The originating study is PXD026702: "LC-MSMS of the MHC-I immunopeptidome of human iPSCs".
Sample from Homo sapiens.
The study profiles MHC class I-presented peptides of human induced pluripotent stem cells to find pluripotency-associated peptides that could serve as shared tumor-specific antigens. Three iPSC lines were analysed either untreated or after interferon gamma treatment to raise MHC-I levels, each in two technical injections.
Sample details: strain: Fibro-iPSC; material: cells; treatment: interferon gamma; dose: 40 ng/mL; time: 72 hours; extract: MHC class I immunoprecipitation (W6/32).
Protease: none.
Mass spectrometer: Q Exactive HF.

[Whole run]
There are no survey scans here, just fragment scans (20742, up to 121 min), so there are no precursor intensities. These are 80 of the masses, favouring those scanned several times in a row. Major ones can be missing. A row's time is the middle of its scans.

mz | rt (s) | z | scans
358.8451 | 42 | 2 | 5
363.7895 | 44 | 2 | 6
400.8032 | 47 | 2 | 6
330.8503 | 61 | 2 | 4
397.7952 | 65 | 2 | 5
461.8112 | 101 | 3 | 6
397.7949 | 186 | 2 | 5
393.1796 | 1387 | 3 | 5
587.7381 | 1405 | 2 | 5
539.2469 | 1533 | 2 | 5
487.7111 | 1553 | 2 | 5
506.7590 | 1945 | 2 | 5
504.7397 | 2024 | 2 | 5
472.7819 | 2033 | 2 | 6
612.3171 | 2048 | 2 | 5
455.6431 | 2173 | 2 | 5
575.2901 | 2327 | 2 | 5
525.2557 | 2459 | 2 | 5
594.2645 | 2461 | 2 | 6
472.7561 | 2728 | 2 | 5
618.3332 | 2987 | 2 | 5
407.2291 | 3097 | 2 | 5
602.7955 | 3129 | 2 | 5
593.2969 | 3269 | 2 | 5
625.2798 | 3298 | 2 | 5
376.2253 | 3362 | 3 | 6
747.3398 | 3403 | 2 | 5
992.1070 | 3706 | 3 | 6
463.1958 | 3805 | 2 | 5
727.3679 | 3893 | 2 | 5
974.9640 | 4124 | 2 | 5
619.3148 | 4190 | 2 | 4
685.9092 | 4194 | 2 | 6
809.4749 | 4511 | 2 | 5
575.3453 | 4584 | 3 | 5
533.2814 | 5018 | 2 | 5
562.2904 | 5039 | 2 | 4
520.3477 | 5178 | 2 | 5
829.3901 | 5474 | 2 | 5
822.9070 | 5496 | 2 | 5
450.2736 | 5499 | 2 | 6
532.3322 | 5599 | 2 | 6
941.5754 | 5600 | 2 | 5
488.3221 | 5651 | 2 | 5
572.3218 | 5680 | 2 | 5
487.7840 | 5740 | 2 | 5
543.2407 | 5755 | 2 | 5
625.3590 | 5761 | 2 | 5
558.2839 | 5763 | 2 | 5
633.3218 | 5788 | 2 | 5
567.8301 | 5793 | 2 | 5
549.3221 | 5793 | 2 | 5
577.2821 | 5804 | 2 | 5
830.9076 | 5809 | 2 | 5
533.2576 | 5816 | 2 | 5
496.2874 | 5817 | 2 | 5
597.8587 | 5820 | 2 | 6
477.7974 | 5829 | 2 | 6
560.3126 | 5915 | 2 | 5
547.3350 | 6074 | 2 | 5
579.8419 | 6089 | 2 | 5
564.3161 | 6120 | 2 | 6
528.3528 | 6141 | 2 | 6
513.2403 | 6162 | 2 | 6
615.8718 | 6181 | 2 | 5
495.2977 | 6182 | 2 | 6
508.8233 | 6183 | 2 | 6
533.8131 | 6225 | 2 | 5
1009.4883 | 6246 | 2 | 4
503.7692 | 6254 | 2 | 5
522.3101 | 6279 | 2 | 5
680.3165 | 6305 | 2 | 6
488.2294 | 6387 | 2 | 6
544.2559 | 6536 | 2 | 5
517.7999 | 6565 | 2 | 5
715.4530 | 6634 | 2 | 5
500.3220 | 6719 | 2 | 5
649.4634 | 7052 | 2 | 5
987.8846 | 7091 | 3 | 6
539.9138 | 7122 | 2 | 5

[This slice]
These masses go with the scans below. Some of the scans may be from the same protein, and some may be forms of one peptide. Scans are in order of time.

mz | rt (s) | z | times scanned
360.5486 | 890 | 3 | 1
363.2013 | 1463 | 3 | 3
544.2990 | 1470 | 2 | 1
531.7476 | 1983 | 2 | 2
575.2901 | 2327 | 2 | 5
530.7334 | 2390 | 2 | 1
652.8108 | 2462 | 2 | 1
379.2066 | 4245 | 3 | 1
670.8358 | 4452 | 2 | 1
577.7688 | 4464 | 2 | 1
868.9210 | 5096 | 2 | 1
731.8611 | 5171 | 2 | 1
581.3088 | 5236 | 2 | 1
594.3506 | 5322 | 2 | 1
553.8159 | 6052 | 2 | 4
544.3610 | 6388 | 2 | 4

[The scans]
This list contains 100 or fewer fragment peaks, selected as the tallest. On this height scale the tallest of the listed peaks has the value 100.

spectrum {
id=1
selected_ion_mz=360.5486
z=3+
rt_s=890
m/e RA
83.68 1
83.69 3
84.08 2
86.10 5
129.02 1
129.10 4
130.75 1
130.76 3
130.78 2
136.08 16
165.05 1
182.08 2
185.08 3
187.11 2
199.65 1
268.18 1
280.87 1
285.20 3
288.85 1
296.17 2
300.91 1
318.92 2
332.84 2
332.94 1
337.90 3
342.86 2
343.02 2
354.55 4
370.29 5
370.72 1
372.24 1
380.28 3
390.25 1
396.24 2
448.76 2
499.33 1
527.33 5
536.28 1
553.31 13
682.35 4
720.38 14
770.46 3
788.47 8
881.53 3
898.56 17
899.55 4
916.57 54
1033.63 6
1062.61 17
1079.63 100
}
Matched peaks: imm(K-NH3) (84.08), imm(L/I) (86.10), imm(Y) (136.08), y1 (182.08), b3²⁺ (199.65), b2-NH3 (268.18), b2 (285.20), prec-H2O³⁺ (354.55), a3 (370.29), internal-SRK (372.24), b3-H2O (380.28), a4 (499.33), b4 (527.33), y4-NH3 (536.28), y4 (553.31), y5 (682.35), b6 (770.46), b7-NH3 (881.53), b7 (898.56), prec (1079.63)
Best candidate: RKLESRKY (confidence 99%)
From: DNA (cytosine-5)-methyltransferase 3B (DNMT3B, Q9UBC3)

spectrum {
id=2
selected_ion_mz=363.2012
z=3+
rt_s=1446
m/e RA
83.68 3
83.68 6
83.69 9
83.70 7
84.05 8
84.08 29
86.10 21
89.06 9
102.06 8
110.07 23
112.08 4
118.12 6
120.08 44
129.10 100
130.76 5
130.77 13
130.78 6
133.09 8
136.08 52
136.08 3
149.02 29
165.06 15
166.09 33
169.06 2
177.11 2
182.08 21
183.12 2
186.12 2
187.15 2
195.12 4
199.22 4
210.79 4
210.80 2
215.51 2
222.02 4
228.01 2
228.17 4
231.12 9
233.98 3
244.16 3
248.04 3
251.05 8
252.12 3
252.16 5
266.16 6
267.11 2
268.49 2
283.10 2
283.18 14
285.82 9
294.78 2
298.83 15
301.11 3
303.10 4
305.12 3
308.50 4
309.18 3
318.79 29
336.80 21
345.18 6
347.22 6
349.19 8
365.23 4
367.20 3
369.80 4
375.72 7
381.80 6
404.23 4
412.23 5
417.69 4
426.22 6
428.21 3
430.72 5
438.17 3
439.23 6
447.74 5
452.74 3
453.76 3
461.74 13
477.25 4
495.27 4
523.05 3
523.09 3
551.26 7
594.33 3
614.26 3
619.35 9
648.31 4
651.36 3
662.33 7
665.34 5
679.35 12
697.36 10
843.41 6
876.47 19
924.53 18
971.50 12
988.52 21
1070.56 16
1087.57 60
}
Matched peaks: imm(E-H2O) (84.05), imm(K-NH3) (84.08), imm(L/I) (86.10), imm(E) (102.06), imm(H) (110.07), imm(Y) (136.08), y1 (182.08), b3²⁺ (183.12), b2 (228.17), b3-H2O (347.22), b3 (365.23), y7²⁺ (430.72), b8²⁺ (453.76), b4-NH3 (477.25), y5 (594.33), b6-NH3 (648.31), b6 (665.34), y7-NH3 (843.41), y8-NH3 (971.50), y8 (988.52)
Best candidate: VKHEGNIKY (confidence 99%)
From: DNA (cytosine-5)-methyltransferase 3B (DNMT3B, Q9UBC3)

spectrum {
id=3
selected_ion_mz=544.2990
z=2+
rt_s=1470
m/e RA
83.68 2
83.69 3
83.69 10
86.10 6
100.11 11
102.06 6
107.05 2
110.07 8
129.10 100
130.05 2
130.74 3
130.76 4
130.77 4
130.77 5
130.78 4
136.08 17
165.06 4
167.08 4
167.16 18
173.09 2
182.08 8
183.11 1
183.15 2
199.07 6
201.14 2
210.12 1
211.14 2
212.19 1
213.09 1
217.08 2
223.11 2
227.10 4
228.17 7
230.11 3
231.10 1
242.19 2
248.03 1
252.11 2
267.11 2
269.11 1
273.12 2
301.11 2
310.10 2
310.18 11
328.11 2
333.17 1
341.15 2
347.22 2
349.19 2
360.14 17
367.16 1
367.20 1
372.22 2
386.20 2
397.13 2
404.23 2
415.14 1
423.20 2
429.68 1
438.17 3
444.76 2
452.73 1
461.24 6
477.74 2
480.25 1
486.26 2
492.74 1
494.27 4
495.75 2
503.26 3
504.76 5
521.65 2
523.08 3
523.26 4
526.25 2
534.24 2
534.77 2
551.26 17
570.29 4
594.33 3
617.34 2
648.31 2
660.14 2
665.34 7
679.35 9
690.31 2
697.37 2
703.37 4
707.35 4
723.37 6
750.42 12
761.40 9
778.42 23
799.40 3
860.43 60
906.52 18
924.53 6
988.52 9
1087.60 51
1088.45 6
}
The same neutral mass as scan 2, at another charge and at about the same time. Recurring here: that scan's b2, b6, y1, y5 and y8.
Matched peaks: imm(L/I) (86.10), imm(E) (102.06), imm(H) (110.07), imm(Y) (136.08), y1 (182.08), b2-NH3 (211.14), b2 (228.17), internal-EGN (301.11), y2 (310.18), b6²⁺ (333.17), b3-H2O (347.22), internal-HEGN (438.17), b8-H2O²⁺ (444.76), y8-NH3²⁺ (486.26), b4 (494.27), y5 (594.33), b6-NH3 (648.31), b6 (665.34), y6 (723.37), a7 (750.42), b7-NH3 (761.40), b7 (778.42), y7 (860.43), b8 (906.52), y8 (988.52), prec (1087.60)
Best candidate: VKHEGNIKY (confidence 99%)
From: DNA (cytosine-5)-methyltransferase 3B (DNMT3B, Q9UBC3)

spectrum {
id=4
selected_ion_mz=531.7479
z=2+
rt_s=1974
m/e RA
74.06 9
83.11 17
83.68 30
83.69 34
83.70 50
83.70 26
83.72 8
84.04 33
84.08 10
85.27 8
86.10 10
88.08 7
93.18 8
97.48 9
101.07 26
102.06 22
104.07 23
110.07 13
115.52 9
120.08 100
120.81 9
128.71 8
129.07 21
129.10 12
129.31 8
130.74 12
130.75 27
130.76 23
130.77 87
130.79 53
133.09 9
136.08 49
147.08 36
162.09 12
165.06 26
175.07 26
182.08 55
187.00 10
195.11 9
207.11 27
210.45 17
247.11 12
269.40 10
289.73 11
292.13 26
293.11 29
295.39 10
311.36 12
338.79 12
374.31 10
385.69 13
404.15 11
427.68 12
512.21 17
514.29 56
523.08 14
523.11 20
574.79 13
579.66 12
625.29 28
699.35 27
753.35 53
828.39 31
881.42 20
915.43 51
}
Matched peaks: imm(E-H2O) (84.04), imm(L/I) (86.10), imm(Q) (101.07), imm(E) (102.06), imm(H) (110.07), imm(Y) (136.08), a2 (147.08), b2 (175.07), y1 (182.08), y2-H2O (292.13), y2-NH3 (293.11), b5 (512.21), b6 (625.29), b7 (753.35), b8 (881.42)
Best candidate: SSEAHLQQY (confidence 90%)
From: Nuclear receptor-interacting protein 1 (NRIP1, P48552)

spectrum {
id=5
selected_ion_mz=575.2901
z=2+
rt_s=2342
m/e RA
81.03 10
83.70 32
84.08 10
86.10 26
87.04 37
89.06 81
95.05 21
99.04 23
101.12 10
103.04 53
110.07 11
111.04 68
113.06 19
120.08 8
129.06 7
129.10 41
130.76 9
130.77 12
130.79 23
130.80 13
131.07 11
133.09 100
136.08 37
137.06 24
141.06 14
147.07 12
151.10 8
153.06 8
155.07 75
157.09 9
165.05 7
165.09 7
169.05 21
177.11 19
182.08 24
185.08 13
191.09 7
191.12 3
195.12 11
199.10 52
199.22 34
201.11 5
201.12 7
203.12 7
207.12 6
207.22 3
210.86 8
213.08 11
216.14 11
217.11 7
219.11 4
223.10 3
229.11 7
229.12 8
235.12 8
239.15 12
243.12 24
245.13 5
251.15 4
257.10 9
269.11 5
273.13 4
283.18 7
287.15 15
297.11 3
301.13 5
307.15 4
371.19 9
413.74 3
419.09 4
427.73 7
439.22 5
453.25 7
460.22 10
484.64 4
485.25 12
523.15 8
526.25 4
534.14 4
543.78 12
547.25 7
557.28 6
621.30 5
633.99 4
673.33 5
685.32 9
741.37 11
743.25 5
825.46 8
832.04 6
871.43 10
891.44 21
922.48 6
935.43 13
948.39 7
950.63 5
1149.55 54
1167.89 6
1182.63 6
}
Matched peaks: none made
Best candidate: not identified

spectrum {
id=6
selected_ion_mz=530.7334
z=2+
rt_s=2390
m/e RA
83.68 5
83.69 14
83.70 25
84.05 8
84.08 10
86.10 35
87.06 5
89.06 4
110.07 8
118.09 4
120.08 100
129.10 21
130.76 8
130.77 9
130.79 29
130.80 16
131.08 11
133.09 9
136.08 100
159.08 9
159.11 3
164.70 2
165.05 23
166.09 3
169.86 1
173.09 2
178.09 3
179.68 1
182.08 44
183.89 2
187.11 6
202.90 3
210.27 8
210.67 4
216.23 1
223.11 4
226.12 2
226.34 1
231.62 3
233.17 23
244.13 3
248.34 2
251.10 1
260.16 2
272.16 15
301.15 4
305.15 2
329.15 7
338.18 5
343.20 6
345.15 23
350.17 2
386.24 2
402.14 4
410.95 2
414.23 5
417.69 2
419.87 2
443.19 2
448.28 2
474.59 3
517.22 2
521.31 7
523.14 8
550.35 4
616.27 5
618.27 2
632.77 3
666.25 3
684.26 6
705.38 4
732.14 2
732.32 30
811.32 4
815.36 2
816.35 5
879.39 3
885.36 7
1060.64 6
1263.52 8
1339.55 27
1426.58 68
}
Matched peaks: imm(K-NH3) (84.08), imm(N) (87.06), imm(F) (120.08), a2 (131.08), imm(Y) (136.08), b2 (159.08), y1 (182.08), y2 (329.15), b5 (517.22), b6 (618.27), b7 (732.32), b8 (879.39), y7-NH3 (885.36)
Best candidate: GTDKDTNFY (confidence 98%)
From: Mucin-3A (MUC3A, Q02505)

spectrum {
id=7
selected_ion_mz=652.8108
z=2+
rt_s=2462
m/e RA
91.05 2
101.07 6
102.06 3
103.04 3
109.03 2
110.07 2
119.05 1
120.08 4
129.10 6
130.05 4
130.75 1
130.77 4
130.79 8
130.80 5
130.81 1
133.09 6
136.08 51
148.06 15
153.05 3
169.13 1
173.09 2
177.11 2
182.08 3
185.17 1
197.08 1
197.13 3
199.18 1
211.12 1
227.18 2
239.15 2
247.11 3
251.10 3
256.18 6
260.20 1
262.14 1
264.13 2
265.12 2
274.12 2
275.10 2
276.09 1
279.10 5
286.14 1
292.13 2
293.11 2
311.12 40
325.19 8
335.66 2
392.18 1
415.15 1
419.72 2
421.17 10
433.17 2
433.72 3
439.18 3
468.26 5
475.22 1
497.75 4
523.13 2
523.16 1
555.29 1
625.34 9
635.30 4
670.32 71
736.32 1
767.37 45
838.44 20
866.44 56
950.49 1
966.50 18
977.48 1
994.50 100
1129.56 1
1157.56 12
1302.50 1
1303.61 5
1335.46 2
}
Matched peaks: imm(Q) (101.07), imm(E) (102.06), y1-H2O (130.05), imm(Y) (136.08), y1 (148.06), internal-VP-CO (169.13), internal-VP (197.13), b2-NH3 (239.15), b2 (256.18), internal-QY-CO (264.13), internal-QY (292.13), y2-H2O (293.11), y2 (311.12), internal-PVQ (325.19), b6²⁺ (335.66), internal-PDSD (415.15), y3-H2O (421.17), b8²⁺ (433.72), y3 (439.18), b4 (468.26), b9²⁺ (497.75), b5 (555.29), y5 (635.30), b6 (670.32), b7 (767.37), a8 (838.44), b8 (866.44), a9 (966.50), b9 (994.50), b10 (1157.56)
Best candidate: RVPDSDPVQYE (confidence 99%)
From: Melanoma-associated antigen E1 (MAGEE1, Q9HCI5)

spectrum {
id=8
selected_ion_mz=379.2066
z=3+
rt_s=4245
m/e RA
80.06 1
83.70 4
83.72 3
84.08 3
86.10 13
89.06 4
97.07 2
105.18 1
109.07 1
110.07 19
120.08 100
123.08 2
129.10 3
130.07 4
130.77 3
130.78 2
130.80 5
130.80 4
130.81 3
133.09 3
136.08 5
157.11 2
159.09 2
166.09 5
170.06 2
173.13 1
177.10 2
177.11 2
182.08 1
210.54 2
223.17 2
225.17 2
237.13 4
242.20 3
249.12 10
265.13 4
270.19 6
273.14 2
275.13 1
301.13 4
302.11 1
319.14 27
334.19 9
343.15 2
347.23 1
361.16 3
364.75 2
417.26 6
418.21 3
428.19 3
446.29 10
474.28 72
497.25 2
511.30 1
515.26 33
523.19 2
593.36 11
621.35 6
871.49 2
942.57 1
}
Matched peaks: imm(L/I) (86.10), imm(H) (110.07), imm(F) (120.08), imm(Y) (136.08), y1 (182.08), internal-VH (237.13), a2 (242.20), b2 (270.19), y2-H2O (301.13), y2 (319.14), internal-PVH (334.19), b3 (417.26), y3 (418.21), a4 (446.29), b4 (474.28), y4-H2O (497.25), y4 (515.26), a5 (593.36), b5 (621.35)
Best candidate: RIFGFPVHY (confidence 99%)
From: DNA (cytosine-5)-methyltransferase 3B (DNMT3B, Q9UBC3)

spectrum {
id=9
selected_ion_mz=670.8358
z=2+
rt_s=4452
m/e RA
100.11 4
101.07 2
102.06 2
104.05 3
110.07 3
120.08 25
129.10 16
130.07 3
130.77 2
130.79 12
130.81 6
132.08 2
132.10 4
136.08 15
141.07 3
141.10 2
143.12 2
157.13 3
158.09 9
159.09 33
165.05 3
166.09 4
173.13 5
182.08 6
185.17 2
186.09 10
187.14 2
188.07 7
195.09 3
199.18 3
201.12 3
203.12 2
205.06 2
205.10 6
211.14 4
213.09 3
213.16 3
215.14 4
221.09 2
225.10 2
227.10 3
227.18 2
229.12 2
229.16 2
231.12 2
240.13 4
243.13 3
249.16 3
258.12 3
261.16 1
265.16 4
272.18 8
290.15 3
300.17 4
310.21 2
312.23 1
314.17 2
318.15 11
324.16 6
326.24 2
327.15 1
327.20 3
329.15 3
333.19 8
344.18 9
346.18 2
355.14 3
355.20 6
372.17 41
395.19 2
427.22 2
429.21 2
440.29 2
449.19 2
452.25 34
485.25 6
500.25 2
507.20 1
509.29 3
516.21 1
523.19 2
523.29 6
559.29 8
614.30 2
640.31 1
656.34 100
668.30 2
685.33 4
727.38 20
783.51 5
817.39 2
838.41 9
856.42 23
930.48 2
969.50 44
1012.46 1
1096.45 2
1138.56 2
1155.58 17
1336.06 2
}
Matched peaks: imm(E) (102.06), a2 (158.09), imm(W) (159.09), b2 (186.09), y1 (205.10), internal-LE-CO (215.14), internal-PE (227.10), internal-LE (243.13), internal-AW (258.12), internal-WL-CO (272.18), internal-WL (300.17), internal-LEA (314.17), internal-PPE (324.16), y2 (333.19), b3-NH3 (355.14), internal-PEK (355.20), b3 (372.17), internal-EAPP (395.19), internal-WLE (429.21), internal-PPEK (452.25), b4 (485.25), internal-AWLE (500.25), y4 (559.29), b5 (614.30), y5 (656.34), b6-NH3 (668.30), b6 (685.33), y6 (727.38), y7-H2O (838.41), y7 (856.42), y8 (969.50), y9-NH3 (1138.56), y9 (1155.58)
Best candidate: NAWLEAPPEKW (confidence 99%)
From: Eukaryotic translation initiation factor 2-alpha kinase 3 (EIF2AK3, Q9NZJ5)

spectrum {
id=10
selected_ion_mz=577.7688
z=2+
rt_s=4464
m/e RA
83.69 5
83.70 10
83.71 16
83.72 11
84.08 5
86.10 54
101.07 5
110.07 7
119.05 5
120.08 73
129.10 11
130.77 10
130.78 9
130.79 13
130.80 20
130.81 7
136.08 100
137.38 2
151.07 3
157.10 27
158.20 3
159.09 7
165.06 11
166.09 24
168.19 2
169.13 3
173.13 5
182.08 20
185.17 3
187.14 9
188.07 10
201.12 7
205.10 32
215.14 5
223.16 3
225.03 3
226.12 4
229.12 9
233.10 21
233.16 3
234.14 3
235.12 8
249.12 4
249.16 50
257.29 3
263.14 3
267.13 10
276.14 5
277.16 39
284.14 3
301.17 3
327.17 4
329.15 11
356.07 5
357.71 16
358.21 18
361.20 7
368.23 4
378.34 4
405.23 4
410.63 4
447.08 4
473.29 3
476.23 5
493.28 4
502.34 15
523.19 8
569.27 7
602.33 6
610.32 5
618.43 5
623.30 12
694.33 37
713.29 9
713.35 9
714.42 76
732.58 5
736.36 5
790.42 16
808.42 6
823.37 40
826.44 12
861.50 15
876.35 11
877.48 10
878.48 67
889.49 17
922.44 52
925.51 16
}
Matched peaks: imm(F) (120.08), imm(W) (159.09), b2 (233.10), y2 (361.20), y3 (476.23), y4 (623.30), y5 (694.33), y6 (823.37), y7 (922.44)
Best candidate: TMVEAFDRW (confidence 99%)
From: General transcription factor 3C polypeptide 1 (GTF3C1, Q12789)

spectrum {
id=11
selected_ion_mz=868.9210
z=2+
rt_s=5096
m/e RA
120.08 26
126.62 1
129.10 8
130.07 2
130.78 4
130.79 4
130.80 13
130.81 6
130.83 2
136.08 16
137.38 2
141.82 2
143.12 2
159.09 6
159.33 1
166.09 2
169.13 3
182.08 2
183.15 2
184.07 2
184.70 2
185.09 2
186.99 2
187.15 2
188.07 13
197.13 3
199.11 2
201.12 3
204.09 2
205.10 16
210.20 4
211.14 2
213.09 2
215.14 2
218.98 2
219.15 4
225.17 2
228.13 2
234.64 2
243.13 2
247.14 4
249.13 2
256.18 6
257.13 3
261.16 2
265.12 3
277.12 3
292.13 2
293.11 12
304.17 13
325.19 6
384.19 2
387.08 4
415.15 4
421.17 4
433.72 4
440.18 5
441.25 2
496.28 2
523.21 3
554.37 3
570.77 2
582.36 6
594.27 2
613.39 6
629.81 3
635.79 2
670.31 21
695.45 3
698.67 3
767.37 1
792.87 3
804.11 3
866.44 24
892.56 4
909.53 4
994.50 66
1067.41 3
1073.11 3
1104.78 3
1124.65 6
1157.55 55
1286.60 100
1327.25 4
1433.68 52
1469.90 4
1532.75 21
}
Compared with scan 7, the neutral mass is about 432.22 Da heavier. The peaks in common include that scan's b2, b6, b7, b8, b8²⁺, b9 and b10.
Matched peaks: imm(F) (120.08), imm(Y) (136.08), imm(W) (159.09), internal-VP-CO (169.13), internal-PD-CO (185.09), internal-VP (197.13), y1 (205.10), internal-PD (213.09), internal-FV-CO (219.15), internal-VQ (228.13), internal-FV (247.14), internal-EF-CO (249.13), b2 (256.18), internal-YE-CO (265.12), internal-EF (277.12), internal-QY (292.13), internal-YE (293.11), y2 (304.17), internal-PVQ (325.19), b7²⁺ (384.19), internal-PDSD (415.15), internal-QYE (421.17), b8²⁺ (433.72), internal-YEF (440.18), b10-NH3²⁺ (570.77), b6 (670.31), b7 (767.37), b8 (866.44), b9 (994.50), b10 (1157.55), b11 (1286.60), b12 (1433.68), b13 (1532.75)
Best candidate: RVPDSDPVQYEFVW (confidence 99%)
From: Melanoma-associated antigen E1 (MAGEE1, Q9HCI5)

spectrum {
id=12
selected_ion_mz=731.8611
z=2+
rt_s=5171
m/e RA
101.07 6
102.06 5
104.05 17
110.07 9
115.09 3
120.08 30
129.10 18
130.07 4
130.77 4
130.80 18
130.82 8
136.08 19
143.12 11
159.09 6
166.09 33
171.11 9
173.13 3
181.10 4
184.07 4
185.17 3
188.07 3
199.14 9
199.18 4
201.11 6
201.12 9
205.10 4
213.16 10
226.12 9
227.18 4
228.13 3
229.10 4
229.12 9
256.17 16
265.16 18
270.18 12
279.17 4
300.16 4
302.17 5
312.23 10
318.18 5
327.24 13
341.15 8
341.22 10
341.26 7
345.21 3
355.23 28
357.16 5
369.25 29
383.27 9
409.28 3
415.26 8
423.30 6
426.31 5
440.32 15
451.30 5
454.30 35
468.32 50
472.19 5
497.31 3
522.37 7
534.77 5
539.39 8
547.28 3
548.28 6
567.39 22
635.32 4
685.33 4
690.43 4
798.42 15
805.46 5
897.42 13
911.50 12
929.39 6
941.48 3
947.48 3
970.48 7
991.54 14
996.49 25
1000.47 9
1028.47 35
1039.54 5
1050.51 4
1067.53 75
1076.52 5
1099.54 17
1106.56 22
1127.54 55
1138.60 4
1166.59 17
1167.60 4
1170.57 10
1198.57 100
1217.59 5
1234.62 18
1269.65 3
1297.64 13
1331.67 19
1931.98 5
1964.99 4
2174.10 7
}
Matched peaks: imm(Q) (101.07), imm(M) (104.05), imm(F) (120.08), imm(W) (159.09), y1 (166.09), a2 (201.11), b2 (229.10), y2 (265.16), internal-VVA (270.18), y3-H2O (318.18), internal-PQD (341.15), b3 (357.16), internal-VVAV (369.25), b4 (472.19), y6 (690.43), y7 (805.46), b7 (929.39), y8 (991.54), a8 (1000.47), b8 (1028.47), a9 (1099.54), y9 (1106.56), b9 (1127.54), a10 (1170.57), b10 (1198.57), y10-NH3 (1217.59), y10 (1234.62), a11 (1269.65), b11 (1297.64), y11 (1331.67)
Best candidate: MPQDWDRVVAVF (confidence 99%)
From: Parafibromin (CDC73, Q6P1J9)

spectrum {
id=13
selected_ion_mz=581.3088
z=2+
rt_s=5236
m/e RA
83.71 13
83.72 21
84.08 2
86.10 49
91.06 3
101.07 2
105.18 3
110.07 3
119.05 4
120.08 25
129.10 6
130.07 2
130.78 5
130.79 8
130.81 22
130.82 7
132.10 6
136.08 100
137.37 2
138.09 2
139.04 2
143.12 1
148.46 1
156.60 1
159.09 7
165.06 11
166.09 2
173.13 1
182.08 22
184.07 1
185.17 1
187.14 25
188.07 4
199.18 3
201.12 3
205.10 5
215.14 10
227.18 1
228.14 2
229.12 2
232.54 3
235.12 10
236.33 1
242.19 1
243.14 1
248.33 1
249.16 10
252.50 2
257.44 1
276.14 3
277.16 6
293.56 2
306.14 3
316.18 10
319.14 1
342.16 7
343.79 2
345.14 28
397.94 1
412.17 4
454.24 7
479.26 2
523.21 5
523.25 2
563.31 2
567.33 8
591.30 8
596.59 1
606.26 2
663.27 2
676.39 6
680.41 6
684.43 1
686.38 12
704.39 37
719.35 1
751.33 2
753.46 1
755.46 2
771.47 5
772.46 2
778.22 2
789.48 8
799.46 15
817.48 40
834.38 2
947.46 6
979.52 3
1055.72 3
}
Matched peaks: imm(L/I) (86.10), imm(H) (110.07), imm(Y) (136.08), imm(W) (159.09), y1 (182.08), internal-LI-CO (199.18), internal-LI (227.18), b2 (235.12), internal-IY-CO (249.16), internal-IY (277.16), b3-H2O (316.18), y2 (345.14), internal-PVWA (454.24), a5 (563.31), internal-PVWAL (567.33), b5 (591.30), a6 (676.39), internal-PVWALI (680.41), b6-H2O (686.38), b6 (704.39), a7 (789.48), b7-H2O (799.46), b7 (817.48)
Best candidate: HPVWALIYY (confidence 98%)
From: Nuclear pore complex protein Nup93 (NUP93, Q8N1F7)

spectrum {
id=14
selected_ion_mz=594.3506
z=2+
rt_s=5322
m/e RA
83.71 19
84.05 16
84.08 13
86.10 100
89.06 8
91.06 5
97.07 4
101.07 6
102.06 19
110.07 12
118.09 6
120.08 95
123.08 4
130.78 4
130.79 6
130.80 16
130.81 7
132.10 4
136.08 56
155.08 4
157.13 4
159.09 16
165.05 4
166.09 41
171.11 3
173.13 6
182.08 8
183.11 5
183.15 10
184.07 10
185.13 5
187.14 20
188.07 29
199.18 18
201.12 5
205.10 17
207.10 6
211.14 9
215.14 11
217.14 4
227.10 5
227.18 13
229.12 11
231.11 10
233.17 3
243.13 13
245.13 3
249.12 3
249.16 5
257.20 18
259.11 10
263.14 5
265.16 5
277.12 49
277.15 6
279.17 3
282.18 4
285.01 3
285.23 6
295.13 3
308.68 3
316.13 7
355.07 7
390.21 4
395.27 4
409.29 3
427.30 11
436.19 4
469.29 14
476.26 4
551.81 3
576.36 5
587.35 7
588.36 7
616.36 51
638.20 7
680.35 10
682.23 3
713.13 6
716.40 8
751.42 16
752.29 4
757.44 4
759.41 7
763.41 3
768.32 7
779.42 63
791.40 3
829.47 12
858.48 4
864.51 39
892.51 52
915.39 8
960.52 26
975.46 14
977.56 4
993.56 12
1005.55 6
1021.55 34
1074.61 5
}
Matched peaks: imm(L/I) (86.10), imm(H) (110.07), imm(W) (159.09), a2 (183.15), y1 (205.10), b2 (211.14), b4 (395.27), y6 (680.35), y9 (977.56), y10 (1074.61)
Best candidate: LPLALPAHGLW (confidence 90%)
From: NGFI-A-binding protein 2 (NAB2, Q15742)

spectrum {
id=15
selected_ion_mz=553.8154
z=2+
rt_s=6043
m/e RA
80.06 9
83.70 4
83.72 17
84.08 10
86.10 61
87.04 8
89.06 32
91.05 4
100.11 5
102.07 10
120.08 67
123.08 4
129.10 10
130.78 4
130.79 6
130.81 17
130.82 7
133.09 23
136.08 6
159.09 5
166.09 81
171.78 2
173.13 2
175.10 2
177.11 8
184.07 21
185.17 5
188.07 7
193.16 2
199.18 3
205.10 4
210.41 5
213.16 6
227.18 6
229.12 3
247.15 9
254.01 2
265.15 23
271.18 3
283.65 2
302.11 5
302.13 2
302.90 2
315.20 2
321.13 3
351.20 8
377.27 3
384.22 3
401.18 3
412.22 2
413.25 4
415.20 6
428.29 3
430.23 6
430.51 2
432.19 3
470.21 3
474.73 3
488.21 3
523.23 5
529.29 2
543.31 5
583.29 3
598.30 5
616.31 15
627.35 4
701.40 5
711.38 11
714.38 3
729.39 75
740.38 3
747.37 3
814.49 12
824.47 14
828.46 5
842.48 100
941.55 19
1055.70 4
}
Matched peaks: imm(K-NH3) (84.08), imm(L/I) (86.10), imm(F) (120.08), imm(W) (159.09), y1 (166.09), internal-LV-CO (185.17), internal-LL-CO (199.18), internal-LV (213.16), internal-LL (227.18), y2 (265.15), internal-DW (302.11), internal-SVD (302.13), b3 (315.20), internal-VDW (401.18), b4-H2O (412.22), internal-WLL (413.25), internal-DWL (415.20), b4 (430.23), internal-SVDW (488.21), b5-H2O (598.30), b5 (616.31), a6 (701.40), b6-H2O (711.38), b6 (729.39), a7 (814.49), b7-H2O (824.47), b7 (842.48), b8 (941.55)
Best candidate: KSVDWLLVF (confidence 99%)
From: Thioredoxin domain-containing protein 15 (TXNDC15, Q96J42)

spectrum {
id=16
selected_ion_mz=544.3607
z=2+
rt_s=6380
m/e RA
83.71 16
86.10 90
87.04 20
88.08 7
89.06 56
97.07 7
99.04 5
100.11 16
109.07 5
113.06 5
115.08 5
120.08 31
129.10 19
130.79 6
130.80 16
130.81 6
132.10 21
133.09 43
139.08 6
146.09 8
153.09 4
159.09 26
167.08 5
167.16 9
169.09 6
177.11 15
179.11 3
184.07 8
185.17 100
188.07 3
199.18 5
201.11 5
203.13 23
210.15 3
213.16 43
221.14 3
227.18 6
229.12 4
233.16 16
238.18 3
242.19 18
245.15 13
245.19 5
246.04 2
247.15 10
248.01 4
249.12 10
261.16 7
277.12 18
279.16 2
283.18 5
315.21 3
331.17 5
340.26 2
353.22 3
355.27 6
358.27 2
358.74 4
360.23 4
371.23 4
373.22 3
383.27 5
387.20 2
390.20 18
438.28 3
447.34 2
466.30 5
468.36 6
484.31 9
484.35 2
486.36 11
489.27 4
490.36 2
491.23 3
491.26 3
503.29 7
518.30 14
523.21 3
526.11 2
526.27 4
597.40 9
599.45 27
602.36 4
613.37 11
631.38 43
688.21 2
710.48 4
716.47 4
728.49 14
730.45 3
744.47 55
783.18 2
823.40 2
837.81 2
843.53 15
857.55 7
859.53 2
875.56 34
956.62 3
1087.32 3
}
Matched peaks: imm(L/I) (86.10), imm(F) (120.08), y1 (132.10), a2 (185.17), b2 (213.16), y2-H2O (227.18), y2 (245.19), y3-H2O (340.26), internal-ELK-H2O (353.22), internal-LKL (355.27), y3 (358.27), b3 (360.23), internal-ELK (371.23), internal-LFE (390.20), y7²⁺ (438.28), y4-H2O (468.36), internal-ELKL (484.31), y4 (486.36), b4 (489.27), internal-LFEL (503.29), internal-FELK (518.30), y5 (599.45), b5 (602.36), y6-H2O (710.48), y6 (728.49), b6 (730.45), b7 (843.53), y7-H2O (857.55), y7 (875.56), b8 (956.62)
Best candidate: VLFELKLLL (confidence 99%)
From: Nuclear pore complex protein Nup93 (NUP93, Q8N1F7)

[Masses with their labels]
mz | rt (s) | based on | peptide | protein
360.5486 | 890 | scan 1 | RKLESRKY | DNMT3B
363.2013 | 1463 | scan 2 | VKHEGNIKY | DNMT3B
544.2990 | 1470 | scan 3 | VKHEGNIKY | DNMT3B
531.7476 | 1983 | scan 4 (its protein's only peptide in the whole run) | SSEAHLQQY | NRIP1 (rests on one peptide)
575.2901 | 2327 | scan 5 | unlabelled | -
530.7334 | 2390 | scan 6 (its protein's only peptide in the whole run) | GTDKDTNFY | MUC3A (rests on one peptide)
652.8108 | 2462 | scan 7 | RVPDSDPVQYE | MAGEE1
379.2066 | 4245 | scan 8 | RIFGFPVHY | DNMT3B
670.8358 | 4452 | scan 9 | NAWLEAPPEKW | EIF2AK3
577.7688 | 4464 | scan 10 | TMVEAFDRW | GTF3C1
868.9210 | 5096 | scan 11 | RVPDSDPVQYEFVW | MAGEE1
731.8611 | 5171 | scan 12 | MPQDWDRVVAVF | CDC73
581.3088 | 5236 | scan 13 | HPVWALIYY | NUP93
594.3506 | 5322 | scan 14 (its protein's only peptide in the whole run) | LPLALPAHGLW | NAB2 (rests on one peptide)
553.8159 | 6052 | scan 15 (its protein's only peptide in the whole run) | KSVDWLLVF | TXNDC15 (rests on one peptide)
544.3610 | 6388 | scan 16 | VLFELKLLL | NUP93

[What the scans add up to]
- Scans 1, 2, 3 and 8: 3 peptides of DNA (cytosine-5)-methyltransferase 3B (DNMT3B, Q9UBC3). These scans cover residues 368-375, 616-624 and 807-815 of its 853 residues.
- Scans 7 and 11: 2 peptides of Melanoma-associated antigen E1 (MAGEE1, Q9HCI5). These scans cover residues 888-901 of its 957 residues.
- Scans 13 and 16: 2 peptides of Nuclear pore complex protein Nup93 (NUP93, Q8N1F7). These scans cover residues 316-324 and 495-503 of its 819 residues.